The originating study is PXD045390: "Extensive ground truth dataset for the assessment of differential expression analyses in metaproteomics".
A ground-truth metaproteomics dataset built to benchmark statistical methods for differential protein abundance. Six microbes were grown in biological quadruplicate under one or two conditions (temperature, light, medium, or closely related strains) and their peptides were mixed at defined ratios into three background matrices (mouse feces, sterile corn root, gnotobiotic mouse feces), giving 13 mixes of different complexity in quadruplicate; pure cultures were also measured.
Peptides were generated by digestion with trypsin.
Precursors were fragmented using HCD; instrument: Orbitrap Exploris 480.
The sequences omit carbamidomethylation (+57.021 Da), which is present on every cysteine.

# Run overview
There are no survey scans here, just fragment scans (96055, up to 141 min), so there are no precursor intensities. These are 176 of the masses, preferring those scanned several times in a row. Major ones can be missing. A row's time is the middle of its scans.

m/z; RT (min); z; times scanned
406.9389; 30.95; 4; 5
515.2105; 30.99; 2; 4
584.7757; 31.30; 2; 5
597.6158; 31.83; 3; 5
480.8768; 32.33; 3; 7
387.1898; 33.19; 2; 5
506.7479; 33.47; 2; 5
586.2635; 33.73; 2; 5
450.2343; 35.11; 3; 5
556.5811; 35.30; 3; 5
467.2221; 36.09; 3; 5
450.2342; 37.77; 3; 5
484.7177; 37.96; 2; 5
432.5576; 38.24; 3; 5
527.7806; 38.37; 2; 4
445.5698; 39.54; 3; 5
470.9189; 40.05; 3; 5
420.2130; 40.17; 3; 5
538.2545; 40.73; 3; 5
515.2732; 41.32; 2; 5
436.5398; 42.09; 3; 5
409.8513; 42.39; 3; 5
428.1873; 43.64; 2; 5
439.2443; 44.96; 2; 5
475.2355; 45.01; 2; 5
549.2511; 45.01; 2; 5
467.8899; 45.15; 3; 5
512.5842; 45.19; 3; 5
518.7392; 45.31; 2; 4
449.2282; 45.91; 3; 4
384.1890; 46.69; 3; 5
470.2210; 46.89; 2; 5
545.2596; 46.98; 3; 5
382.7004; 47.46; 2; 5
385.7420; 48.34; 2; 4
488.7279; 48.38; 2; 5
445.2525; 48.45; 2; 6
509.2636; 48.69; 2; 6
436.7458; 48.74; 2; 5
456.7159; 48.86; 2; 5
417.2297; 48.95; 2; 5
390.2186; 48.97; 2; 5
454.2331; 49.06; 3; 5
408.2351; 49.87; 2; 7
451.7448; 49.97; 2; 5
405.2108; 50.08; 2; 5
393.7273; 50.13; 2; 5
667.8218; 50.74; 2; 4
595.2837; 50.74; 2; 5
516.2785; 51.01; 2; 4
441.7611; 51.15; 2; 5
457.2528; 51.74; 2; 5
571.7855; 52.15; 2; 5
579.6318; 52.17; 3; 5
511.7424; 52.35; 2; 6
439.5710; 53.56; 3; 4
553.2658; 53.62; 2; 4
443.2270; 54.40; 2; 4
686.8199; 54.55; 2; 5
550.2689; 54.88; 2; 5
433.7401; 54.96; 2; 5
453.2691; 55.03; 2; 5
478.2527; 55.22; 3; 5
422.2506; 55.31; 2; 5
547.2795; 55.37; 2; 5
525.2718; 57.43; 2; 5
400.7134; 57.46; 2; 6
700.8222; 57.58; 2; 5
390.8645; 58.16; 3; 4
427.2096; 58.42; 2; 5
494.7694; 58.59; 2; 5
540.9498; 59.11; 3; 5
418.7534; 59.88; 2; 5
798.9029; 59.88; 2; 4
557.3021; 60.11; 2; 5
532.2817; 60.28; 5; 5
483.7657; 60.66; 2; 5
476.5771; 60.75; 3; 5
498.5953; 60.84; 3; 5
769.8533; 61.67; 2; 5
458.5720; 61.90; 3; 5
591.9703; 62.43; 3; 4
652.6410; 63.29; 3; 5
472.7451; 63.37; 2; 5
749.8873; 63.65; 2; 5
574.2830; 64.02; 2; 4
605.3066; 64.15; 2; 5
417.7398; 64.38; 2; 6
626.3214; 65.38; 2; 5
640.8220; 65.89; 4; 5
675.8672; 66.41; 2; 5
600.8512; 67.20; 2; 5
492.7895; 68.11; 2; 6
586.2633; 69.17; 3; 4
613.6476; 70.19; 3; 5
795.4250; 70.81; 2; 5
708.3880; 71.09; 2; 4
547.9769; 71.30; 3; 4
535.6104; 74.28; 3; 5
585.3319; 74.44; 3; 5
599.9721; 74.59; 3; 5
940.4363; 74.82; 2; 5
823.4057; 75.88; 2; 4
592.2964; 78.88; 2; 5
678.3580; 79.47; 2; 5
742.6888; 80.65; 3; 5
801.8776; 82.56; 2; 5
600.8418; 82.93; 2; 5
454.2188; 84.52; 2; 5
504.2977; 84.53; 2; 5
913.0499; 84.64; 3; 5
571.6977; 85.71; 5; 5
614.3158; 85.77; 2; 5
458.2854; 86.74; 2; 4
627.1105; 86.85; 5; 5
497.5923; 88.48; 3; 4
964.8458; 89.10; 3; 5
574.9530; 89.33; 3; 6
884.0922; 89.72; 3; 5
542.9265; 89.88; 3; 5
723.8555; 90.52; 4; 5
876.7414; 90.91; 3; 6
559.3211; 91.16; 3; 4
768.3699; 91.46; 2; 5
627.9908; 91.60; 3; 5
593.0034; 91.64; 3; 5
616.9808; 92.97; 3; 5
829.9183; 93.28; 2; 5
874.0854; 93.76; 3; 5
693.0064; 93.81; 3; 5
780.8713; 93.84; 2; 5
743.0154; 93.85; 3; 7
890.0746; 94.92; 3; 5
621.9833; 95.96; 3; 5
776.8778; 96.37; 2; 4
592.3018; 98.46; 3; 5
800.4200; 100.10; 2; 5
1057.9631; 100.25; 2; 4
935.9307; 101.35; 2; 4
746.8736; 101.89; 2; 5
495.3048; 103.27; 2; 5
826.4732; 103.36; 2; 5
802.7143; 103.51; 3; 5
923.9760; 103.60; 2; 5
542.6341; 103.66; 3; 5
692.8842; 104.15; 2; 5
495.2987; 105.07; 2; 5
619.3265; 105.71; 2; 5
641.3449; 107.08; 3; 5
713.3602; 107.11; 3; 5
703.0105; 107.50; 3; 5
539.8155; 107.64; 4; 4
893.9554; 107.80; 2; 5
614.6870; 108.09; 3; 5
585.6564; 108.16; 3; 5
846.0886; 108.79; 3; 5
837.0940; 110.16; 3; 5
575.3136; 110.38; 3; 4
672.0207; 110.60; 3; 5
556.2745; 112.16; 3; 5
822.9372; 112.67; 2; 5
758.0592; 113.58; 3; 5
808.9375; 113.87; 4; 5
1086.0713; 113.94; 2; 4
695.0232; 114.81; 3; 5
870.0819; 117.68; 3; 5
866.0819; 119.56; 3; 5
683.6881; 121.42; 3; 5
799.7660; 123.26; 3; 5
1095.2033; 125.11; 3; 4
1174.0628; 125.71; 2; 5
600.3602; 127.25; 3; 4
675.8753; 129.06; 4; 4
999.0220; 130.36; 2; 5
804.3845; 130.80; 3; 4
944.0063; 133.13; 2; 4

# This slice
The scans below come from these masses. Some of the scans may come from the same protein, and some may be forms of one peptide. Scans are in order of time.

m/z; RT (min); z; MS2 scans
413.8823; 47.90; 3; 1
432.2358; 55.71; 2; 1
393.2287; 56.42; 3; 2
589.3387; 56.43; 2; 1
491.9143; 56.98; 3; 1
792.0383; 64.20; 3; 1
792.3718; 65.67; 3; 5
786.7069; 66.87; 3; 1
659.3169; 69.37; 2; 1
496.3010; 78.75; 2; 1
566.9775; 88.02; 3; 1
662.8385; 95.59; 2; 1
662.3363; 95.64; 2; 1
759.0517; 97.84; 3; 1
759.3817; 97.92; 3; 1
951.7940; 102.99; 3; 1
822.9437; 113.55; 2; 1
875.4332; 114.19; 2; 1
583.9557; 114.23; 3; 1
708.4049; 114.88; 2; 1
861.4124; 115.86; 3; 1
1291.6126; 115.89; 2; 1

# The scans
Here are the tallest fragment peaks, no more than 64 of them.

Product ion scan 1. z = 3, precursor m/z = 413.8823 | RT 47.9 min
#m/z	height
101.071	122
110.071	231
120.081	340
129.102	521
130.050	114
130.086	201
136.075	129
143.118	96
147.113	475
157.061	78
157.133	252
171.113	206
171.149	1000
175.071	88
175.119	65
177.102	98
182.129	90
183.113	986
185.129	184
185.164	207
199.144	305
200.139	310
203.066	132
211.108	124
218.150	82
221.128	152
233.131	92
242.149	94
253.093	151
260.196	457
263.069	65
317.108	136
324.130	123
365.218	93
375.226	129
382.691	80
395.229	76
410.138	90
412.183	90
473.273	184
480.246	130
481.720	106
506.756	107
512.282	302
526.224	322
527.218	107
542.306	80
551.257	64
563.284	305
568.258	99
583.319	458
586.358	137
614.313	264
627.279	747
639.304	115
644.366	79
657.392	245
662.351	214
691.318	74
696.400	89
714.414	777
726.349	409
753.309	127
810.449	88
First choice: QVSDNIAHDLK [secure]
Fragment assignments: a1 = 101.071; imm H = 110.071; y1-H2O = 129.102; y1-NH3 = 130.086; y1 = 147.113; a2 = 200.139; b2-NH3 = 211.108; y2 = 260.196; int SDN = 317.108; int AHD = 324.130; y3 = 375.226; b4-H2O = 412.183; b9-H2O++ = 481.720; y9++ = 506.756; y4 = 512.282; b5-H2O = 526.224; y5 = 583.319; b6-H2O = 639.304; y6 = 696.400; y7 = 810.449
Probably co-isolated: VVM(ox)DFAK [z=2] - b2 = 199.144; y2 = 218.150; y3 = 365.218; y4 = 480.246; y5 = 627.279; y6 = 726.349

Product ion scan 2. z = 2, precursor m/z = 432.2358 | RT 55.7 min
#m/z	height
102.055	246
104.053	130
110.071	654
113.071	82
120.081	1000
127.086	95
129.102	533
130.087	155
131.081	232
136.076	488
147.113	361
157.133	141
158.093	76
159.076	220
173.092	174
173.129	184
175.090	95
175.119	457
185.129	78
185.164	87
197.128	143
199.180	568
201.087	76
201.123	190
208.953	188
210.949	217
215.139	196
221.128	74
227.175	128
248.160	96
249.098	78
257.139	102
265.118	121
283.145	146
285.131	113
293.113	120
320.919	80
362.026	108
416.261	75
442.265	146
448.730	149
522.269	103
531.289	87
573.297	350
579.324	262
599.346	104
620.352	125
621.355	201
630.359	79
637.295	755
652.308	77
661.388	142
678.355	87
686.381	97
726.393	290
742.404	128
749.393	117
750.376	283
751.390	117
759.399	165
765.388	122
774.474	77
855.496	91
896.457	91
First choice: LLDVM(ox)TR [favoured] / IIDM(ox)VTR [outside chance]
Fragment assignments (top candidate): imm M = 104.053; y1-NH3 = 158.093; y1 = 175.119; a2 = 199.180; b2 = 227.175; y4 = 522.269; y5-CH4SO = 573.297; y5 = 637.295; y6-CH4SO = 686.381; y6 = 750.376

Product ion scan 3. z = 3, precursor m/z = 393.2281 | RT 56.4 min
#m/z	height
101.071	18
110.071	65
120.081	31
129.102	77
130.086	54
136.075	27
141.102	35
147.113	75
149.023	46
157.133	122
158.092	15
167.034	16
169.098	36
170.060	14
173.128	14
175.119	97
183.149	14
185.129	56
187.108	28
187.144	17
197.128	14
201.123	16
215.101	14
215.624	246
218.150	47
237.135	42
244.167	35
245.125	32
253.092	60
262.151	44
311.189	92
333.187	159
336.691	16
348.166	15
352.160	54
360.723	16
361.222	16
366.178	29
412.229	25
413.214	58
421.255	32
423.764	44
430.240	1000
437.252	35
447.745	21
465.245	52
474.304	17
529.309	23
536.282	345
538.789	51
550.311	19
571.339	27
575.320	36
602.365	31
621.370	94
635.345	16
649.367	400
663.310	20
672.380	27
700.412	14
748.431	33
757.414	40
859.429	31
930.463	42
First choice: ALVHDIVPASR [secure]
Fragment assignments: imm H = 110.071; int PA-CO = 141.102; a2 = 157.133; y1-NH3 = 158.092; int PA = 169.098; y1 = 175.119; b2 = 185.129; int VP = 197.128; y4++ = 215.624; int VH = 237.135; y2-NH3 = 245.125; int HD = 253.092; y2 = 262.151; y3 = 333.187; int VHD = 352.160; int HDI = 366.178; y4-H2O = 412.229; y4-NH3 = 413.214; b4 = 421.255; y4 = 430.240; y8++ = 447.745; int LVHD = 465.245; y5 = 529.309; b5 = 536.282; a6 = 621.370; b6 = 649.367; b7 = 748.431; y7 = 757.414

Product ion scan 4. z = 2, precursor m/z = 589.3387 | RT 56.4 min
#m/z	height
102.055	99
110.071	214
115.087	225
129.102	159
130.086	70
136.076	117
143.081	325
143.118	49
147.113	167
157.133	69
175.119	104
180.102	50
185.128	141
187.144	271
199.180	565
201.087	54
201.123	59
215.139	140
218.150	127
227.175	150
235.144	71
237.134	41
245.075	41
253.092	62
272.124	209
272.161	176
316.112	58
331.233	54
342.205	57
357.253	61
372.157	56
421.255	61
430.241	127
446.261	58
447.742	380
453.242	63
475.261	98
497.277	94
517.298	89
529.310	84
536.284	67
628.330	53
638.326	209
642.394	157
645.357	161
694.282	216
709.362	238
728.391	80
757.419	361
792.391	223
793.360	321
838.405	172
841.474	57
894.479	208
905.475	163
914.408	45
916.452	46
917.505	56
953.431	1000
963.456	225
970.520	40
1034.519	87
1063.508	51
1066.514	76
The same neutral mass as scan 3, in a different charge state and at about the same time. Recurring here: scan 3's b2, b4, b5, y1, y4, y5, y7 and y8++.
First choice: ALVHDIVPASR [secure]
Fragment assignments: imm H = 110.071; a2 = 157.133; y1 = 175.119; b2 = 185.128; b4 = 421.255; y4 = 430.241; y8++ = 447.742; y9++ = 497.277; y5 = 529.310; b5 = 536.284; y6 = 642.394; y7 = 757.419; y8 = 894.479
Probably co-isolated: AAELM(ox)QADLAK [z=2] - b2 = 143.081; y1 = 147.113; y2 = 218.150; b3 = 272.124; y3 = 331.233; y4 = 446.261; y5 = 517.298; y6 = 645.357; y7 = 792.391; y8 = 905.475; y9 = 1034.519

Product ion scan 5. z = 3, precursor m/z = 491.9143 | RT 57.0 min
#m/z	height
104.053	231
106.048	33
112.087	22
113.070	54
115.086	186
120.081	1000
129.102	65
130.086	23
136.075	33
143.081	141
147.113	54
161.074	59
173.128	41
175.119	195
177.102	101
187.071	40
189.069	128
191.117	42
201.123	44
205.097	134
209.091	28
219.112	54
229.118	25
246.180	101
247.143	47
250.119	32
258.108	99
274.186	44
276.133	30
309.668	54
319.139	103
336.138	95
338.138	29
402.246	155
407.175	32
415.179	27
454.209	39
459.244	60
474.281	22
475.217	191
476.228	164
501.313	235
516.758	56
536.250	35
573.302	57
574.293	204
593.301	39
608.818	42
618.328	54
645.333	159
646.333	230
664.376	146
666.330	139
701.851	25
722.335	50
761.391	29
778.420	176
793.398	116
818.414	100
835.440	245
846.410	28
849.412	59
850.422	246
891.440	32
First choice: AADALDIADGETRR [secure]
Fragment assignments: imm R-NH3 = 112.087; a2 = 115.086; b2 = 143.081; y1 = 175.119; b3 = 258.108; y5++ = 309.668; y8++ = 459.244; y9++ = 516.758; y10++ = 573.302; y11++ = 608.818; y5 = 618.328; y12++ = 666.330; y13++ = 701.851
Probably co-isolated: FGNYVQVR [z=2] - b2 = 205.097; y2 = 274.186; b3 = 319.139; y3 = 402.246; y4 = 501.313; y5 = 664.376; y6 = 778.420; y7 = 835.440

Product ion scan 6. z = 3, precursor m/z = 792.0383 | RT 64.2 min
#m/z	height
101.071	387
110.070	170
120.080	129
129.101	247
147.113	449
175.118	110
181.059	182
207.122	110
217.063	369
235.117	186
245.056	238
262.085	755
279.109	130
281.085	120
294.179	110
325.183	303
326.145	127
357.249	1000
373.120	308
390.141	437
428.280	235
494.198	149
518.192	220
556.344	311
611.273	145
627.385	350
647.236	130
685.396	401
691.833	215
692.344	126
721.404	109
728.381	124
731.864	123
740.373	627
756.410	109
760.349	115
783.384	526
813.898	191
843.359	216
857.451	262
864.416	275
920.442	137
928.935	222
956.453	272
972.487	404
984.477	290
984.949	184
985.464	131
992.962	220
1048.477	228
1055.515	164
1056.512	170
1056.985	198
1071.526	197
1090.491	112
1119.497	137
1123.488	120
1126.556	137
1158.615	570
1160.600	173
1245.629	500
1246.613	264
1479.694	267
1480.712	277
First choice: M(ox)NQQETFPHSSVDTEAGAAPLK [secure]
Fragment assignments: imm Q = 101.071; imm H = 110.070; imm F = 120.080; y1-H2O = 129.101; y1 = 147.113; int PH-CO = 207.122; int PH = 235.117; b2-NH3 = 245.056; b2 = 262.085; b3-CH4SO = 326.145; y3 = 357.249; b3-NH3 = 373.120; b3 = 390.141; y4 = 428.280; y6 = 556.344; y7 = 627.385; b5 = 647.236; y15-NH3++ = 731.864; y15++ = 740.373; y8 = 756.410; y16++ = 813.898; y18-NH3++ = 920.442; y10 = 972.487; y19-NH3++ = 984.477; y12 = 1158.615; y13 = 1245.629

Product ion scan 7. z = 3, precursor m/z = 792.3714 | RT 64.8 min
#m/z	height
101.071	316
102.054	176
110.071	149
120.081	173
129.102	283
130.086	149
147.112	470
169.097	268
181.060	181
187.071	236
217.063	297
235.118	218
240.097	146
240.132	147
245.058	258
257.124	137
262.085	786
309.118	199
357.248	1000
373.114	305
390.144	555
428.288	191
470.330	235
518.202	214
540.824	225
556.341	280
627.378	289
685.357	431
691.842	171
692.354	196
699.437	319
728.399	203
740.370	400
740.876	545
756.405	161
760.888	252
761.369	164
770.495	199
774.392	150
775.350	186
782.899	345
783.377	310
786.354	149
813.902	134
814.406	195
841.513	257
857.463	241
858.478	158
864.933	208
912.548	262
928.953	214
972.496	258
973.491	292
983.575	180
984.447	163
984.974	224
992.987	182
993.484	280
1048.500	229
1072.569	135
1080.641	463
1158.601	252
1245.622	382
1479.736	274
First choice: M(ox)NQQETFPHSSVDTEAGAAPLK as its M+1 isotope [secure]
Fragment assignments: imm Q = 101.071; imm E = 102.054; imm H = 110.071; imm F = 120.081; y1-H2O = 129.102; y1-NH3 = 130.086; y1 = 147.112; int AP = 169.097; int PH = 235.118; int AAP = 240.132; b2-NH3 = 245.058; int QQ = 257.124; b2 = 262.085; y3 = 357.248; b3-NH3 = 373.114; b3 = 390.144; y4 = 428.288; b4 = 518.202; y6 = 556.341; y7 = 627.378; y14++ = 691.842; y15++ = 740.370; y15++ 13C = 740.876; p-NH3+++ = 786.354; y16++ = 813.902; y16++ 13C = 814.406; y9 = 857.463; y18++ = 928.953; y10 = 972.496; y19++ = 992.987; y19++ 13C = 993.484; y20-NH3++ = 1048.500; y12 = 1158.601; y13 = 1245.622; y15 = 1479.736

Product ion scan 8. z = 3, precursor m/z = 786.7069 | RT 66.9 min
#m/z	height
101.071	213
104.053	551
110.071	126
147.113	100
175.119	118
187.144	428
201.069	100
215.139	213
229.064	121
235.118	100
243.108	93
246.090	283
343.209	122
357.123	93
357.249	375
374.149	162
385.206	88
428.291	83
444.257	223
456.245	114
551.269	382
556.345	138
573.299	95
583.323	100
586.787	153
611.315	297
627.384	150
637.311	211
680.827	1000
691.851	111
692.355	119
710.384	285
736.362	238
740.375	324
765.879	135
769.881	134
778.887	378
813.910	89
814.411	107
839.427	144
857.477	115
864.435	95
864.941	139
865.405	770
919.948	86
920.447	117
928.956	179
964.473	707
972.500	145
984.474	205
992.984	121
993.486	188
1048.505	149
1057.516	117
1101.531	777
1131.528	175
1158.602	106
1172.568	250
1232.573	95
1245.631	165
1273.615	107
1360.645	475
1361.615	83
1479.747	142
Against scan 6, this peptide measures about 15.99 Da lighter. Recurring here: scan 6's y4, y6, y7, y10, y12, y13, y15++ and y16++. Moved by the same mass: that scan's b2 to 246.090, b3 to 374.149.
First choice: MNQQETFPHSSVDTEAGAAPLK [secure]
Fragment assignments: imm Q = 101.071; imm M = 104.053; imm H = 110.071; y1 = 147.113; b2-NH3 = 229.064; b2 = 246.090; b3-NH3 = 357.123; y3 = 357.249; b3 = 374.149; y4 = 428.291; y6 = 556.345; y7 = 627.384; y14++ = 691.851; y14++ 13C = 692.355; y15++ = 740.375; y16++ = 813.910; y16++ 13C = 814.411; y9 = 857.477; y17++ = 864.435; y17++ 13C = 864.941; y18-H2O++ = 919.948; y18-NH3++ = 920.447; y18++ = 928.956; y10 = 972.500; y19-NH3++ = 984.474; y19++ = 992.984; y19++ 13C = 993.486; y20-NH3++ = 1048.505; y12 = 1158.602; y13 = 1245.631; y15 = 1479.747

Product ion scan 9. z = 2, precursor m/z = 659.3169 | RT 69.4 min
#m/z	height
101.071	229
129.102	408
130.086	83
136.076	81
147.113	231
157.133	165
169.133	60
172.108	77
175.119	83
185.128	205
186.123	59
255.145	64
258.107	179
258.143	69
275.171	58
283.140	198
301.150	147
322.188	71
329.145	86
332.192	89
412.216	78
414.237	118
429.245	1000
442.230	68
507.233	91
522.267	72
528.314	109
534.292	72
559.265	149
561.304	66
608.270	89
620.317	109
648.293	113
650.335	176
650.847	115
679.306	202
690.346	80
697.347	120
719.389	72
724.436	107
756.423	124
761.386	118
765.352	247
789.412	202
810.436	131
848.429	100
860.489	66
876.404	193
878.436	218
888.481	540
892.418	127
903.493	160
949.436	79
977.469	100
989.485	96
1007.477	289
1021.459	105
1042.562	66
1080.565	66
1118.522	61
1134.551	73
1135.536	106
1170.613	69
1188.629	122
First choice: AADALDIADGETR [probable]
Fragment assignments: y1 = 175.119; b3 = 258.107; b4 = 329.145; b5 = 442.230; y6 = 648.293; y7 = 761.386; y8 = 876.404; y9 = 989.485
Probably co-isolated: KGDLFEVVPGQK [z=2] - y1 = 147.113; b2 = 186.123; y2 = 275.171; b3 = 301.150; y3 = 332.192; b4 = 414.237; y4 = 429.245; y5 = 528.314; b5 = 561.304; b6 = 690.346; y7 = 756.423; b7 = 789.412; b8 = 888.481; y8 = 903.493; b10 = 1042.562; b11 = 1170.613; y11 = 1188.629

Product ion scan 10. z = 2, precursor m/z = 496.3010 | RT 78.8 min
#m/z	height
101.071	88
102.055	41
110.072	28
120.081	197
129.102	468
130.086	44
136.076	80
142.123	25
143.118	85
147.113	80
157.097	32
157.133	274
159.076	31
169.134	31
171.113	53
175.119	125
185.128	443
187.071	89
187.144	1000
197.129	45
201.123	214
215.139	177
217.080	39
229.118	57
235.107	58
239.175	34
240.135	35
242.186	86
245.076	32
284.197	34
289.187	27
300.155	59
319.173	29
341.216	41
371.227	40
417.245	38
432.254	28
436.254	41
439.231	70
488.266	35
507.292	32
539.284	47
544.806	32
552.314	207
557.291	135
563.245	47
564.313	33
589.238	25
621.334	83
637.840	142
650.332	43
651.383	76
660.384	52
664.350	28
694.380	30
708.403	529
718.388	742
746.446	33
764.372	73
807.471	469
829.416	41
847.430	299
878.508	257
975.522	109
First choice: IAVGVLTYR [secure]
Fragment assignments: imm Y = 136.076; a2 = 157.133; y1 = 175.119; b2 = 185.128; b3 = 284.197; b4 = 341.216; int GVLT = 371.227; y3 = 439.231; y4 = 552.314; y5 = 651.383; y6 = 708.403; y7 = 807.471; y8 = 878.508
Probably co-isolated: TLGELKEPGFLER [z=3] - b2 = 215.139; y3 = 417.245; y4 = 564.313; y5 = 621.334; y6 = 718.388; y7 = 847.430; y8 = 975.522

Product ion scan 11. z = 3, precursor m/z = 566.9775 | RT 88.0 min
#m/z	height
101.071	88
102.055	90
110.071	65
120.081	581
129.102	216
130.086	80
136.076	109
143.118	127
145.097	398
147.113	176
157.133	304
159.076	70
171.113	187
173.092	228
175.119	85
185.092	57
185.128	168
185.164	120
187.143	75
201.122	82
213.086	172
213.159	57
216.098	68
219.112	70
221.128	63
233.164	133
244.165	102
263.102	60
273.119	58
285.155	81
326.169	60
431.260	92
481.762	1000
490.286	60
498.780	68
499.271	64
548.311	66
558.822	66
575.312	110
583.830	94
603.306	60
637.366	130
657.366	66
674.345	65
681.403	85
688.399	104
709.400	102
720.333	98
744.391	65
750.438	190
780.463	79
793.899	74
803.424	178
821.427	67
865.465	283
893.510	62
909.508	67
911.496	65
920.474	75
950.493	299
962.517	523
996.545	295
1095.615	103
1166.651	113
First choice: LGNTFAVSEVLHGNLK [secure]
Fragment assignments: imm E = 102.055; imm H = 110.071; imm F = 120.081; y1-H2O = 129.102; y1-NH3 = 130.086; a2 = 143.118; y1 = 147.113; b2 = 171.113; int GNT = 273.119; b3 = 285.155; y4 = 431.260; y9++ = 498.780; y10++ = 548.311; y11-NH3++ = 575.312; y11++ = 583.830; y12++ = 657.366; y6 = 681.403; y8 = 909.508; y9 = 996.545; y10 = 1095.615; y11 = 1166.651

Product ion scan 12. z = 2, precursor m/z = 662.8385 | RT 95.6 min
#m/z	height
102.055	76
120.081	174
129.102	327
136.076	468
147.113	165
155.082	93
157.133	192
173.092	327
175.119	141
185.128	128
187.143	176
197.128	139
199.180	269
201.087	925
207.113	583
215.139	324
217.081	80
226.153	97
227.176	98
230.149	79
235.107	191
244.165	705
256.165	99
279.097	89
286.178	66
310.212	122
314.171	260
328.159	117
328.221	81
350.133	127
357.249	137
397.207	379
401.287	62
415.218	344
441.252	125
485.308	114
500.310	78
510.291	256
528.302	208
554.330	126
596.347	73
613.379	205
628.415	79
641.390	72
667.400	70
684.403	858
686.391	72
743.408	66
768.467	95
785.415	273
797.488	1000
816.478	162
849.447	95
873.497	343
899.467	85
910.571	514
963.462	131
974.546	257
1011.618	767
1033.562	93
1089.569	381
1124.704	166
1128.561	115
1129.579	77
First choice: AYDTGGMNLLLR as its M+1 isotope [probable]
Fragment assignments: imm Y = 136.076; y1 = 175.119; a2 = 207.113; b2 = 235.107; b3 = 350.133; y3 = 401.287; y5 = 628.415; y7 = 816.478; y8 = 873.497; y9 = 974.546; y10 = 1089.569

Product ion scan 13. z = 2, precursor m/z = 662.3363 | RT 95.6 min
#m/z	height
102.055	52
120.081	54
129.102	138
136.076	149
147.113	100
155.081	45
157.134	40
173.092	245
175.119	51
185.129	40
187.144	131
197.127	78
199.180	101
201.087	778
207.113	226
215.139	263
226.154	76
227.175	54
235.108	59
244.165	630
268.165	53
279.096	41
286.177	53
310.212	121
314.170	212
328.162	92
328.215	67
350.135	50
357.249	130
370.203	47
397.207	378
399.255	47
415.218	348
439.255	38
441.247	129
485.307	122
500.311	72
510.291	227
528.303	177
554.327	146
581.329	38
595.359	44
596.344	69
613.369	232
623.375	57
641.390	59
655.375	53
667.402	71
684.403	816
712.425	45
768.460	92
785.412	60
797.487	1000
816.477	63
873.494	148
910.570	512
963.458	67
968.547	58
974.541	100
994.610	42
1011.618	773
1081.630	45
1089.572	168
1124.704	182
First choice: AYDTGGMNLLLR [probable]
Fragment assignments: imm Y = 136.076; y1 = 175.119; a2 = 207.113; b2 = 235.108; b3 = 350.135; y7 = 816.477; y8 = 873.494; y9 = 974.541; y10 = 1089.572
Probably co-isolated: AEITLLAQQLPK [z=2] - y1 = 147.113; b2 = 201.087; y2 = 244.165; b3 = 314.170; y3 = 357.249; b4 = 415.218; y4 = 485.307; b5 = 528.303; y5 = 613.369; b6 = 641.390; y6 = 684.403; b7 = 712.425; y7 = 797.487; y8 = 910.570; b9 = 968.547; y9 = 1011.618; b10 = 1081.630; y10 = 1124.704

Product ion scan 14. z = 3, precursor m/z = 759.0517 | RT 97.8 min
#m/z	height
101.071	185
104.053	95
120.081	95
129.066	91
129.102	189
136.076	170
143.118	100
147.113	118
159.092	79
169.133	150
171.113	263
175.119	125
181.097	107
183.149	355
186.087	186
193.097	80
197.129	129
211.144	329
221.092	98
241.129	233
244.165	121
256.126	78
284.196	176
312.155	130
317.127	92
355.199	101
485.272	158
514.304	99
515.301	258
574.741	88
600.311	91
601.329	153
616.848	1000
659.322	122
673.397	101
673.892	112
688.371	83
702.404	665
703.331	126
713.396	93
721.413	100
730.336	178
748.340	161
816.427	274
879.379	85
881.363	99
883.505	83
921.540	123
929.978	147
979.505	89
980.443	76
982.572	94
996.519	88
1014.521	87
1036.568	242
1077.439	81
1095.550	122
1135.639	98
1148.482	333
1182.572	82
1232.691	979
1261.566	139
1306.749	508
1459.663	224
First choice: GAGMVNGILGHAYQEYKPNAAL as its M+1 isotope [uncertain]
Fragment assignments: a2 = 101.071; imm M = 104.053; b2 = 129.066; imm Y = 136.076; b3 = 186.087; b4 = 317.127; y5 = 485.272; y17++ = 929.978; y18++ = 979.505

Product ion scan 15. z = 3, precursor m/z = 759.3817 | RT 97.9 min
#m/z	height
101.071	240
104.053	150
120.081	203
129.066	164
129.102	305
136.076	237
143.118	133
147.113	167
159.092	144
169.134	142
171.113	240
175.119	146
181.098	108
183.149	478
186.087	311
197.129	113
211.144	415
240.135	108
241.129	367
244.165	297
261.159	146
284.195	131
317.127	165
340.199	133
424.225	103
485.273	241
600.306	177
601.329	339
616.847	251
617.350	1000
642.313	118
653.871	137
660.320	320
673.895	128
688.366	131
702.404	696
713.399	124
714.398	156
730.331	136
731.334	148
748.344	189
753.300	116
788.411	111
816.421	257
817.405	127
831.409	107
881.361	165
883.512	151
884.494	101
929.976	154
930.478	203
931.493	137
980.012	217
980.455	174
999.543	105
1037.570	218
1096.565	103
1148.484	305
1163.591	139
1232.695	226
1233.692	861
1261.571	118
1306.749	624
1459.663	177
First choice: GAGMVN(deam)GILGHAYQEYKPNAAL as its M+1 isotope [outside chance] / GAGMVNGILGHAYQEYKPNAAL as its M+2 isotope [outside chance]
Fragment assignments (top candidate): a2 = 101.071; imm M = 104.053; b2 = 129.066; imm Y = 136.076; b3 = 186.087; b4 = 317.127; y5 = 485.273; y17++ = 930.478; y18++ = 980.012

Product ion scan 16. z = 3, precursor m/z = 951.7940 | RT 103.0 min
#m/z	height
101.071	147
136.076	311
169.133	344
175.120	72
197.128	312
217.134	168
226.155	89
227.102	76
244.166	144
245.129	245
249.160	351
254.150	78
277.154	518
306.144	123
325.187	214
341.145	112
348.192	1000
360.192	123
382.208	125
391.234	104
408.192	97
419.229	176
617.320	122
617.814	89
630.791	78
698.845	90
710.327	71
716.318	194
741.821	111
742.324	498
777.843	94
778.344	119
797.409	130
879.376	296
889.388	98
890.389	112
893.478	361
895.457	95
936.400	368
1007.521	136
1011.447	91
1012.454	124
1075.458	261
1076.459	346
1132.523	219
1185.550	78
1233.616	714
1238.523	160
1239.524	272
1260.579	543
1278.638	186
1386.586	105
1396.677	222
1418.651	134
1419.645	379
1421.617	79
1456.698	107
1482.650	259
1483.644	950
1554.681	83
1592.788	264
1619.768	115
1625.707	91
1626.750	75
First choice: NRADCVYGPVQPVYPENPPEYFIK as its M+1 isotope [probable]
Fragment assignments: imm Q = 101.071; imm Y = 136.076; int GPV = 254.150; y4-NH3++ = 277.154; int PVQ = 325.187; int PEN = 341.145; int PVY = 360.192; int GPVQ = 382.208; b11++ = 630.791; y11++ = 698.845; b6 = 716.318; b7 = 879.376; y7 = 893.478; b8 = 936.400; y8 = 1007.521; b10 = 1132.523; y10 = 1233.616; b11 = 1260.579; y11 = 1396.677; b13 = 1456.698; y13 = 1592.788; b14 = 1619.768

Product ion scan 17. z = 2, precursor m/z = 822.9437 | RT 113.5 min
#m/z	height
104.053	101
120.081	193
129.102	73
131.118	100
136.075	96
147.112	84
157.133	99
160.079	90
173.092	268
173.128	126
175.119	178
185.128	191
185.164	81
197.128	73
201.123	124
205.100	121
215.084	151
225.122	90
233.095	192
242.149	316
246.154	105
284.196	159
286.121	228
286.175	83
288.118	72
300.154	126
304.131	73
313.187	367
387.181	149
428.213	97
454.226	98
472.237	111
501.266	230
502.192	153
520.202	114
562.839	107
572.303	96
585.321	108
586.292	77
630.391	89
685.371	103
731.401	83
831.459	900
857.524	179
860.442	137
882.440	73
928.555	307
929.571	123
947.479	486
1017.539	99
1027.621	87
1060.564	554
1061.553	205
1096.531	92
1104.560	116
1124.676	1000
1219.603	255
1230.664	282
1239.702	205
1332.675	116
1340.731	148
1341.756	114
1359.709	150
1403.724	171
First choice: TALEGIISESDQLIR [secure]
Fragment assignments: b2 = 173.092; y1 = 175.119; int GII = 284.196; b3 = 286.175; int LEG = 300.154; b5-H2O = 454.226; b5 = 472.237; b6 = 585.321; y6 = 731.401; y7 = 860.442; y8 = 947.479; y9 = 1060.564; y11 = 1230.664; y12 = 1359.709
Probably co-isolated: LQAIDSWPPYDIVK [z=2] - y1 = 147.112; b2 = 242.149; b3 = 313.187; y7 = 831.459; y8 = 1017.539; y10 = 1219.603; y11 = 1332.675; y12 = 1403.724

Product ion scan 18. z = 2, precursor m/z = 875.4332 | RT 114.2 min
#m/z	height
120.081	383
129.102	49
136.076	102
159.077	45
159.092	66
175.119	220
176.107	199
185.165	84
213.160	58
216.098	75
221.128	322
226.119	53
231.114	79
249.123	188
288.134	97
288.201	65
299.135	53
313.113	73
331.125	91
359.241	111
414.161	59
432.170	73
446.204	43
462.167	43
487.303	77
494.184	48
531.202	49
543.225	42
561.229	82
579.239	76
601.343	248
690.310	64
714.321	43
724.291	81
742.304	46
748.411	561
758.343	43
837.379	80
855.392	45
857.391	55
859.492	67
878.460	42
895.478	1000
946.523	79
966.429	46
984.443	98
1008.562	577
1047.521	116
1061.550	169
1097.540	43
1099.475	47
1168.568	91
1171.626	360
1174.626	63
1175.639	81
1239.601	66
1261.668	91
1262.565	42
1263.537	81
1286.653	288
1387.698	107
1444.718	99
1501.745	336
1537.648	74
First choice: FTGGTDYLFFNQAIR [secure]
Fragment assignments: imm F = 120.081; imm Y = 136.076; int TG = 159.077; y1 = 175.119; int TGG = 216.098; a2 = 221.128; b2-H2O = 231.114; b2 = 249.123; b3-H2O = 288.134; y2 = 288.201; int GGTD = 331.125; y3 = 359.241; b5-H2O = 446.204; y4 = 487.303; b6-H2O = 561.229; b6 = 579.239; y5 = 601.343; b7-H2O = 724.291; b7 = 742.304; y6 = 748.411; b8-H2O = 837.379; b8 = 855.392; y7-NH3 = 878.460; y7 = 895.478; b9-H2O = 984.443; y8 = 1008.562; y9 = 1171.626; y10 = 1286.653; y11 = 1387.698; y12 = 1444.718; y13 = 1501.745

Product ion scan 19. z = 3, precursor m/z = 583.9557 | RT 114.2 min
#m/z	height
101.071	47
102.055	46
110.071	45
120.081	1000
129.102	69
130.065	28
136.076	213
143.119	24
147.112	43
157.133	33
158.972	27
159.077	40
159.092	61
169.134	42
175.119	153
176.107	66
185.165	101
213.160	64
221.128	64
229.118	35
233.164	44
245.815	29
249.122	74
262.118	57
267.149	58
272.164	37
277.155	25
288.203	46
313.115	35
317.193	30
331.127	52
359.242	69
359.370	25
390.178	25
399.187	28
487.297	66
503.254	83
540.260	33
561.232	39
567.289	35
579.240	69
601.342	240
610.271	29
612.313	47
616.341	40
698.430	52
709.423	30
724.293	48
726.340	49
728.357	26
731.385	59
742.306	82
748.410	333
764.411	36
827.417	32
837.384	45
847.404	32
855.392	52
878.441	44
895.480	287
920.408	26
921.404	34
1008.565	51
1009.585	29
The same neutral mass as scan 18, in a different charge state and at about the same time. The peaks in common include that scan's y1, y2, y3, y4, y5, y6, y7 and y8.
First choice: FTGGTDYLFFNQAIR [secure]
Fragment assignments: imm Q = 101.071; imm F = 120.081; imm Y = 136.076; int TG = 159.077; y1 = 175.119; a2 = 221.128; b2 = 249.122; int FN = 262.118; int YL = 277.155; y2 = 288.203; int GGTD = 331.127; y3 = 359.242; int FNQ = 390.178; y4 = 487.297; b6-H2O = 561.232; b6 = 579.240; y5 = 601.342; b7-H2O = 724.293; y6-NH3 = 731.385; b7 = 742.306; y6 = 748.410; b8-H2O = 837.384; b8 = 855.392; y7 = 895.480; y8 = 1008.565

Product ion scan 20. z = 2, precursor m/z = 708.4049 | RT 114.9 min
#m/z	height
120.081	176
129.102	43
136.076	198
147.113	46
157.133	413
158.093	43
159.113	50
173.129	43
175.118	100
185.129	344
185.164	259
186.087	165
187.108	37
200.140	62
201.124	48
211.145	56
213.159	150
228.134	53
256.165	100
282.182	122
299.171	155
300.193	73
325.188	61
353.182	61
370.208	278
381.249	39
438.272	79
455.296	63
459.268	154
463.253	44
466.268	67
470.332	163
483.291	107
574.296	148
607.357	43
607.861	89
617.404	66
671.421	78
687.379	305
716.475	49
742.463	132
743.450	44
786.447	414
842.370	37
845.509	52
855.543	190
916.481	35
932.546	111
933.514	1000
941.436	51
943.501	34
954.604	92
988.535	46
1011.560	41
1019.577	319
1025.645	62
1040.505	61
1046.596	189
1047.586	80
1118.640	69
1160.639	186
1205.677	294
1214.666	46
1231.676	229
First choice: AIANIFVLDNGLR [secure]
Fragment assignments: imm F = 120.081; a2 = 157.133; y1-NH3 = 158.093; y1 = 175.118; b2 = 185.129; int VL-CO = 185.164; int AN = 186.087; int NI-CO = 200.140; int VL = 213.159; int NI = 228.134; b3 = 256.165; int IAN = 299.171; b4-NH3 = 353.182; b4 = 370.208; a5 = 455.296; y4 = 459.268; b5-NH3 = 466.268; b5 = 483.291; y5 = 574.296; y6 = 687.379; y7 = 786.447; y8-NH3 = 916.481; y8 = 933.514; y9 = 1046.596; y10 = 1160.639; y11 = 1231.676

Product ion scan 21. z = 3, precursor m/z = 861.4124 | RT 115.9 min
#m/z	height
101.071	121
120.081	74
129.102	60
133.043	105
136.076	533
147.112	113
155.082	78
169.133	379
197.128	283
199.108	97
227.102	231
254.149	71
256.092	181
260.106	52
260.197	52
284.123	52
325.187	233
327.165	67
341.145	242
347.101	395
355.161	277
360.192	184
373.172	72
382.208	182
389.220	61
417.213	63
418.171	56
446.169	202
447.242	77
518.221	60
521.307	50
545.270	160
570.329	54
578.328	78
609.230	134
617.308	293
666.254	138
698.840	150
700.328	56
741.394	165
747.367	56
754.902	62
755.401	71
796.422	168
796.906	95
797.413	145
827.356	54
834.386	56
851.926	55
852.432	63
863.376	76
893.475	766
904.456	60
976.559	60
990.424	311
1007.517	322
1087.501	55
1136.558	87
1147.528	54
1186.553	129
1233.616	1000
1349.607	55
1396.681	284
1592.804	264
First choice: ADCVYGPVQPVYPENPPEYFIK [secure]
Fragment assignments: imm Q = 101.071; imm F = 120.081; y1-H2O = 129.102; imm C(cam) = 133.043; imm Y = 136.076; y1 = 147.112; int GP = 155.082; int PV-CO = 169.133; int PV = 197.128; int PE-CO = 199.108; int PE = 227.102; int GPV = 254.149; int CV = 260.106; y2 = 260.197; int PVQ = 325.187; int PEN = 341.145; b3 = 347.101; int PVY = 360.192; int GPVQ = 382.208; int VYGP = 417.213; b4 = 446.169; y7++ = 447.242; int PVQPV = 521.307; y4 = 570.329; b5 = 609.230; y10++ = 617.308; b6 = 666.254; y11++ = 698.840; int PVYPEN = 700.328; int PPEYFI = 747.367; y6 = 796.422; y13++ = 796.906; y13++ 13C = 797.413; y14-H2O++ = 851.926; y14-H2O++ 13C = 852.432; y7 = 893.475; b9 = 990.424; y8 = 1007.517; y9 = 1136.558; b11 = 1186.553; y10 = 1233.616; b12 = 1349.607; y11 = 1396.681; y13 = 1592.804

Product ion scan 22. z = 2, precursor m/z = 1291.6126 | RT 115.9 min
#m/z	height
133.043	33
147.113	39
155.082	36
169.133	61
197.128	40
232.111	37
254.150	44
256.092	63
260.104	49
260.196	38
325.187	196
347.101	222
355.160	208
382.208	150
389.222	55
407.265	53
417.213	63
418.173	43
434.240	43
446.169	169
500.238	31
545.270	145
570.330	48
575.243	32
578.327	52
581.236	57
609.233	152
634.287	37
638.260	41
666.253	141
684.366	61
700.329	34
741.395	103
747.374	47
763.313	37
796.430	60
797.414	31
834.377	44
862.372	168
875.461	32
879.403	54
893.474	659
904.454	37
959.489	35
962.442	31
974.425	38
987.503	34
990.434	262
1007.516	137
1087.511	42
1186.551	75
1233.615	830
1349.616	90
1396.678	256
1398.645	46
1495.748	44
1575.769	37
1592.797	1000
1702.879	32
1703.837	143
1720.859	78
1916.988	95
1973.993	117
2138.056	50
The same neutral mass as scan 21, at another charge and at about the same time. The peaks in common include scan 21's y2, y4, y6, y7, y8, y10, y11 and y13.
First choice: ADCVYGPVQPVYPENPPEYFIK [secure]
Fragment assignments: imm C(cam) = 133.043; y1 = 147.113; int GP = 155.082; int PV-CO = 169.133; int PV = 197.128; int CV-CO = 232.111; int GPV = 254.150; int CV = 260.104; y2 = 260.196; int PVQ = 325.187; b3 = 347.101; int GPVQ = 382.208; y3 = 407.265; int VYGP = 417.213; a4 = 418.173; b4 = 446.169; y4 = 570.330; a5 = 581.236; b5 = 609.233; int PPEYF = 634.287; a6 = 638.260; b6 = 666.253; int PVQPVY = 684.366; int PVYPEN = 700.329; int PPEYFI = 747.374; b7 = 763.313; y6 = 796.430; a8 = 834.377; b8 = 862.372; y7-H2O = 875.461; y7 = 893.474; a9 = 962.442; y17++ = 987.503; b9 = 990.434; y8 = 1007.516; b11 = 1186.551; y10 = 1233.615; b12 = 1349.616; y11 = 1396.678; y12 = 1495.748; y13-NH3 = 1575.769; y13 = 1592.797; y14-NH3 = 1703.837; y14 = 1720.859; y16 = 1916.988; y17 = 1973.993

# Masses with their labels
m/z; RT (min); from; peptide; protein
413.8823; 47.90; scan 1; QVSDNIAHDLK; histidine kinase (Q1MJC3)
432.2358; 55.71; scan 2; LLDVM(ox)TR (uncertain); pssC, if the peptide is right
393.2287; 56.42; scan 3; ALVHDIVPASR; pssC
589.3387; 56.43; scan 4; ALVHDIVPASR; pssC
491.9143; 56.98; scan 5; AADALDIADGETRR; histidine kinase (Q1MJC3)
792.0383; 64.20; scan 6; M(ox)NQQETFPHSSVDTEAGAAPLK; pssC
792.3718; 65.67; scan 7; M(ox)NQQETFPHSSVDTEAGAAPLK as its M+1 isotope; pssC
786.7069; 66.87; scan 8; MNQQETFPHSSVDTEAGAAPLK; pssC
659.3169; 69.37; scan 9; AADALDIADGETR; histidine kinase (Q1MJC3)
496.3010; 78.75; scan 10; IAVGVLTYR; pssC
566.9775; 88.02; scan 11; LGNTFAVSEVLHGNLK; pssC
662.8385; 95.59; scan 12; AYDTGGMNLLLR as its M+1 isotope; histidine kinase (Q1MJC3)
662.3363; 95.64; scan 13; AYDTGGMNLLLR; histidine kinase (Q1MJC3)
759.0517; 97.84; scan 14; GAGMVNGILGHAYQEYKPNAAL as its M+1 isotope (uncertain); pssC, if the peptide is right
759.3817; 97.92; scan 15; GAGMVN(deam)GILGHAYQEYKPNAAL as its M+1 isotope (only a guess); pssC, if the peptide is right
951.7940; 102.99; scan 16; NRADCVYGPVQPVYPENPPEYFIK as its M+1 isotope; pssC
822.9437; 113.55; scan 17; TALEGIISESDQLIR; histidine kinase (Q1MJC3)
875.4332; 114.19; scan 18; FTGGTDYLFFNQAIR; pssC
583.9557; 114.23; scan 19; FTGGTDYLFFNQAIR; pssC
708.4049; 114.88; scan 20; AIANIFVLDNGLR; histidine kinase (Q1MJC3)
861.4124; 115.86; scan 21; ADCVYGPVQPVYPENPPEYFIK; pssC
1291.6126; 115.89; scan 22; ADCVYGPVQPVYPENPPEYFIK; pssC

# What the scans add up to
- Scans 1, 5, 9, 12, 13, 17 and 20: 6 peptides of histidine kinase (RL1442, Q1MJC3, Rhizobium johnstonii). These scans cover residues 60-71, 134-146, 244-254 and 264-292 of its 470 residues.
- Scans 3, 4, 6, 7, 8, 10, 11, 16, 18, 19, 21 and 22: 7 peptides of Succinoglycan biosynthesis protein (pssC, Q1MD36, Rhizobium johnstonii). These scans cover residues 1-31, 136-159, 202-216, 227-237 and 250-265 of its 326 residues. Scans 2, 14 and 15 may belong here too.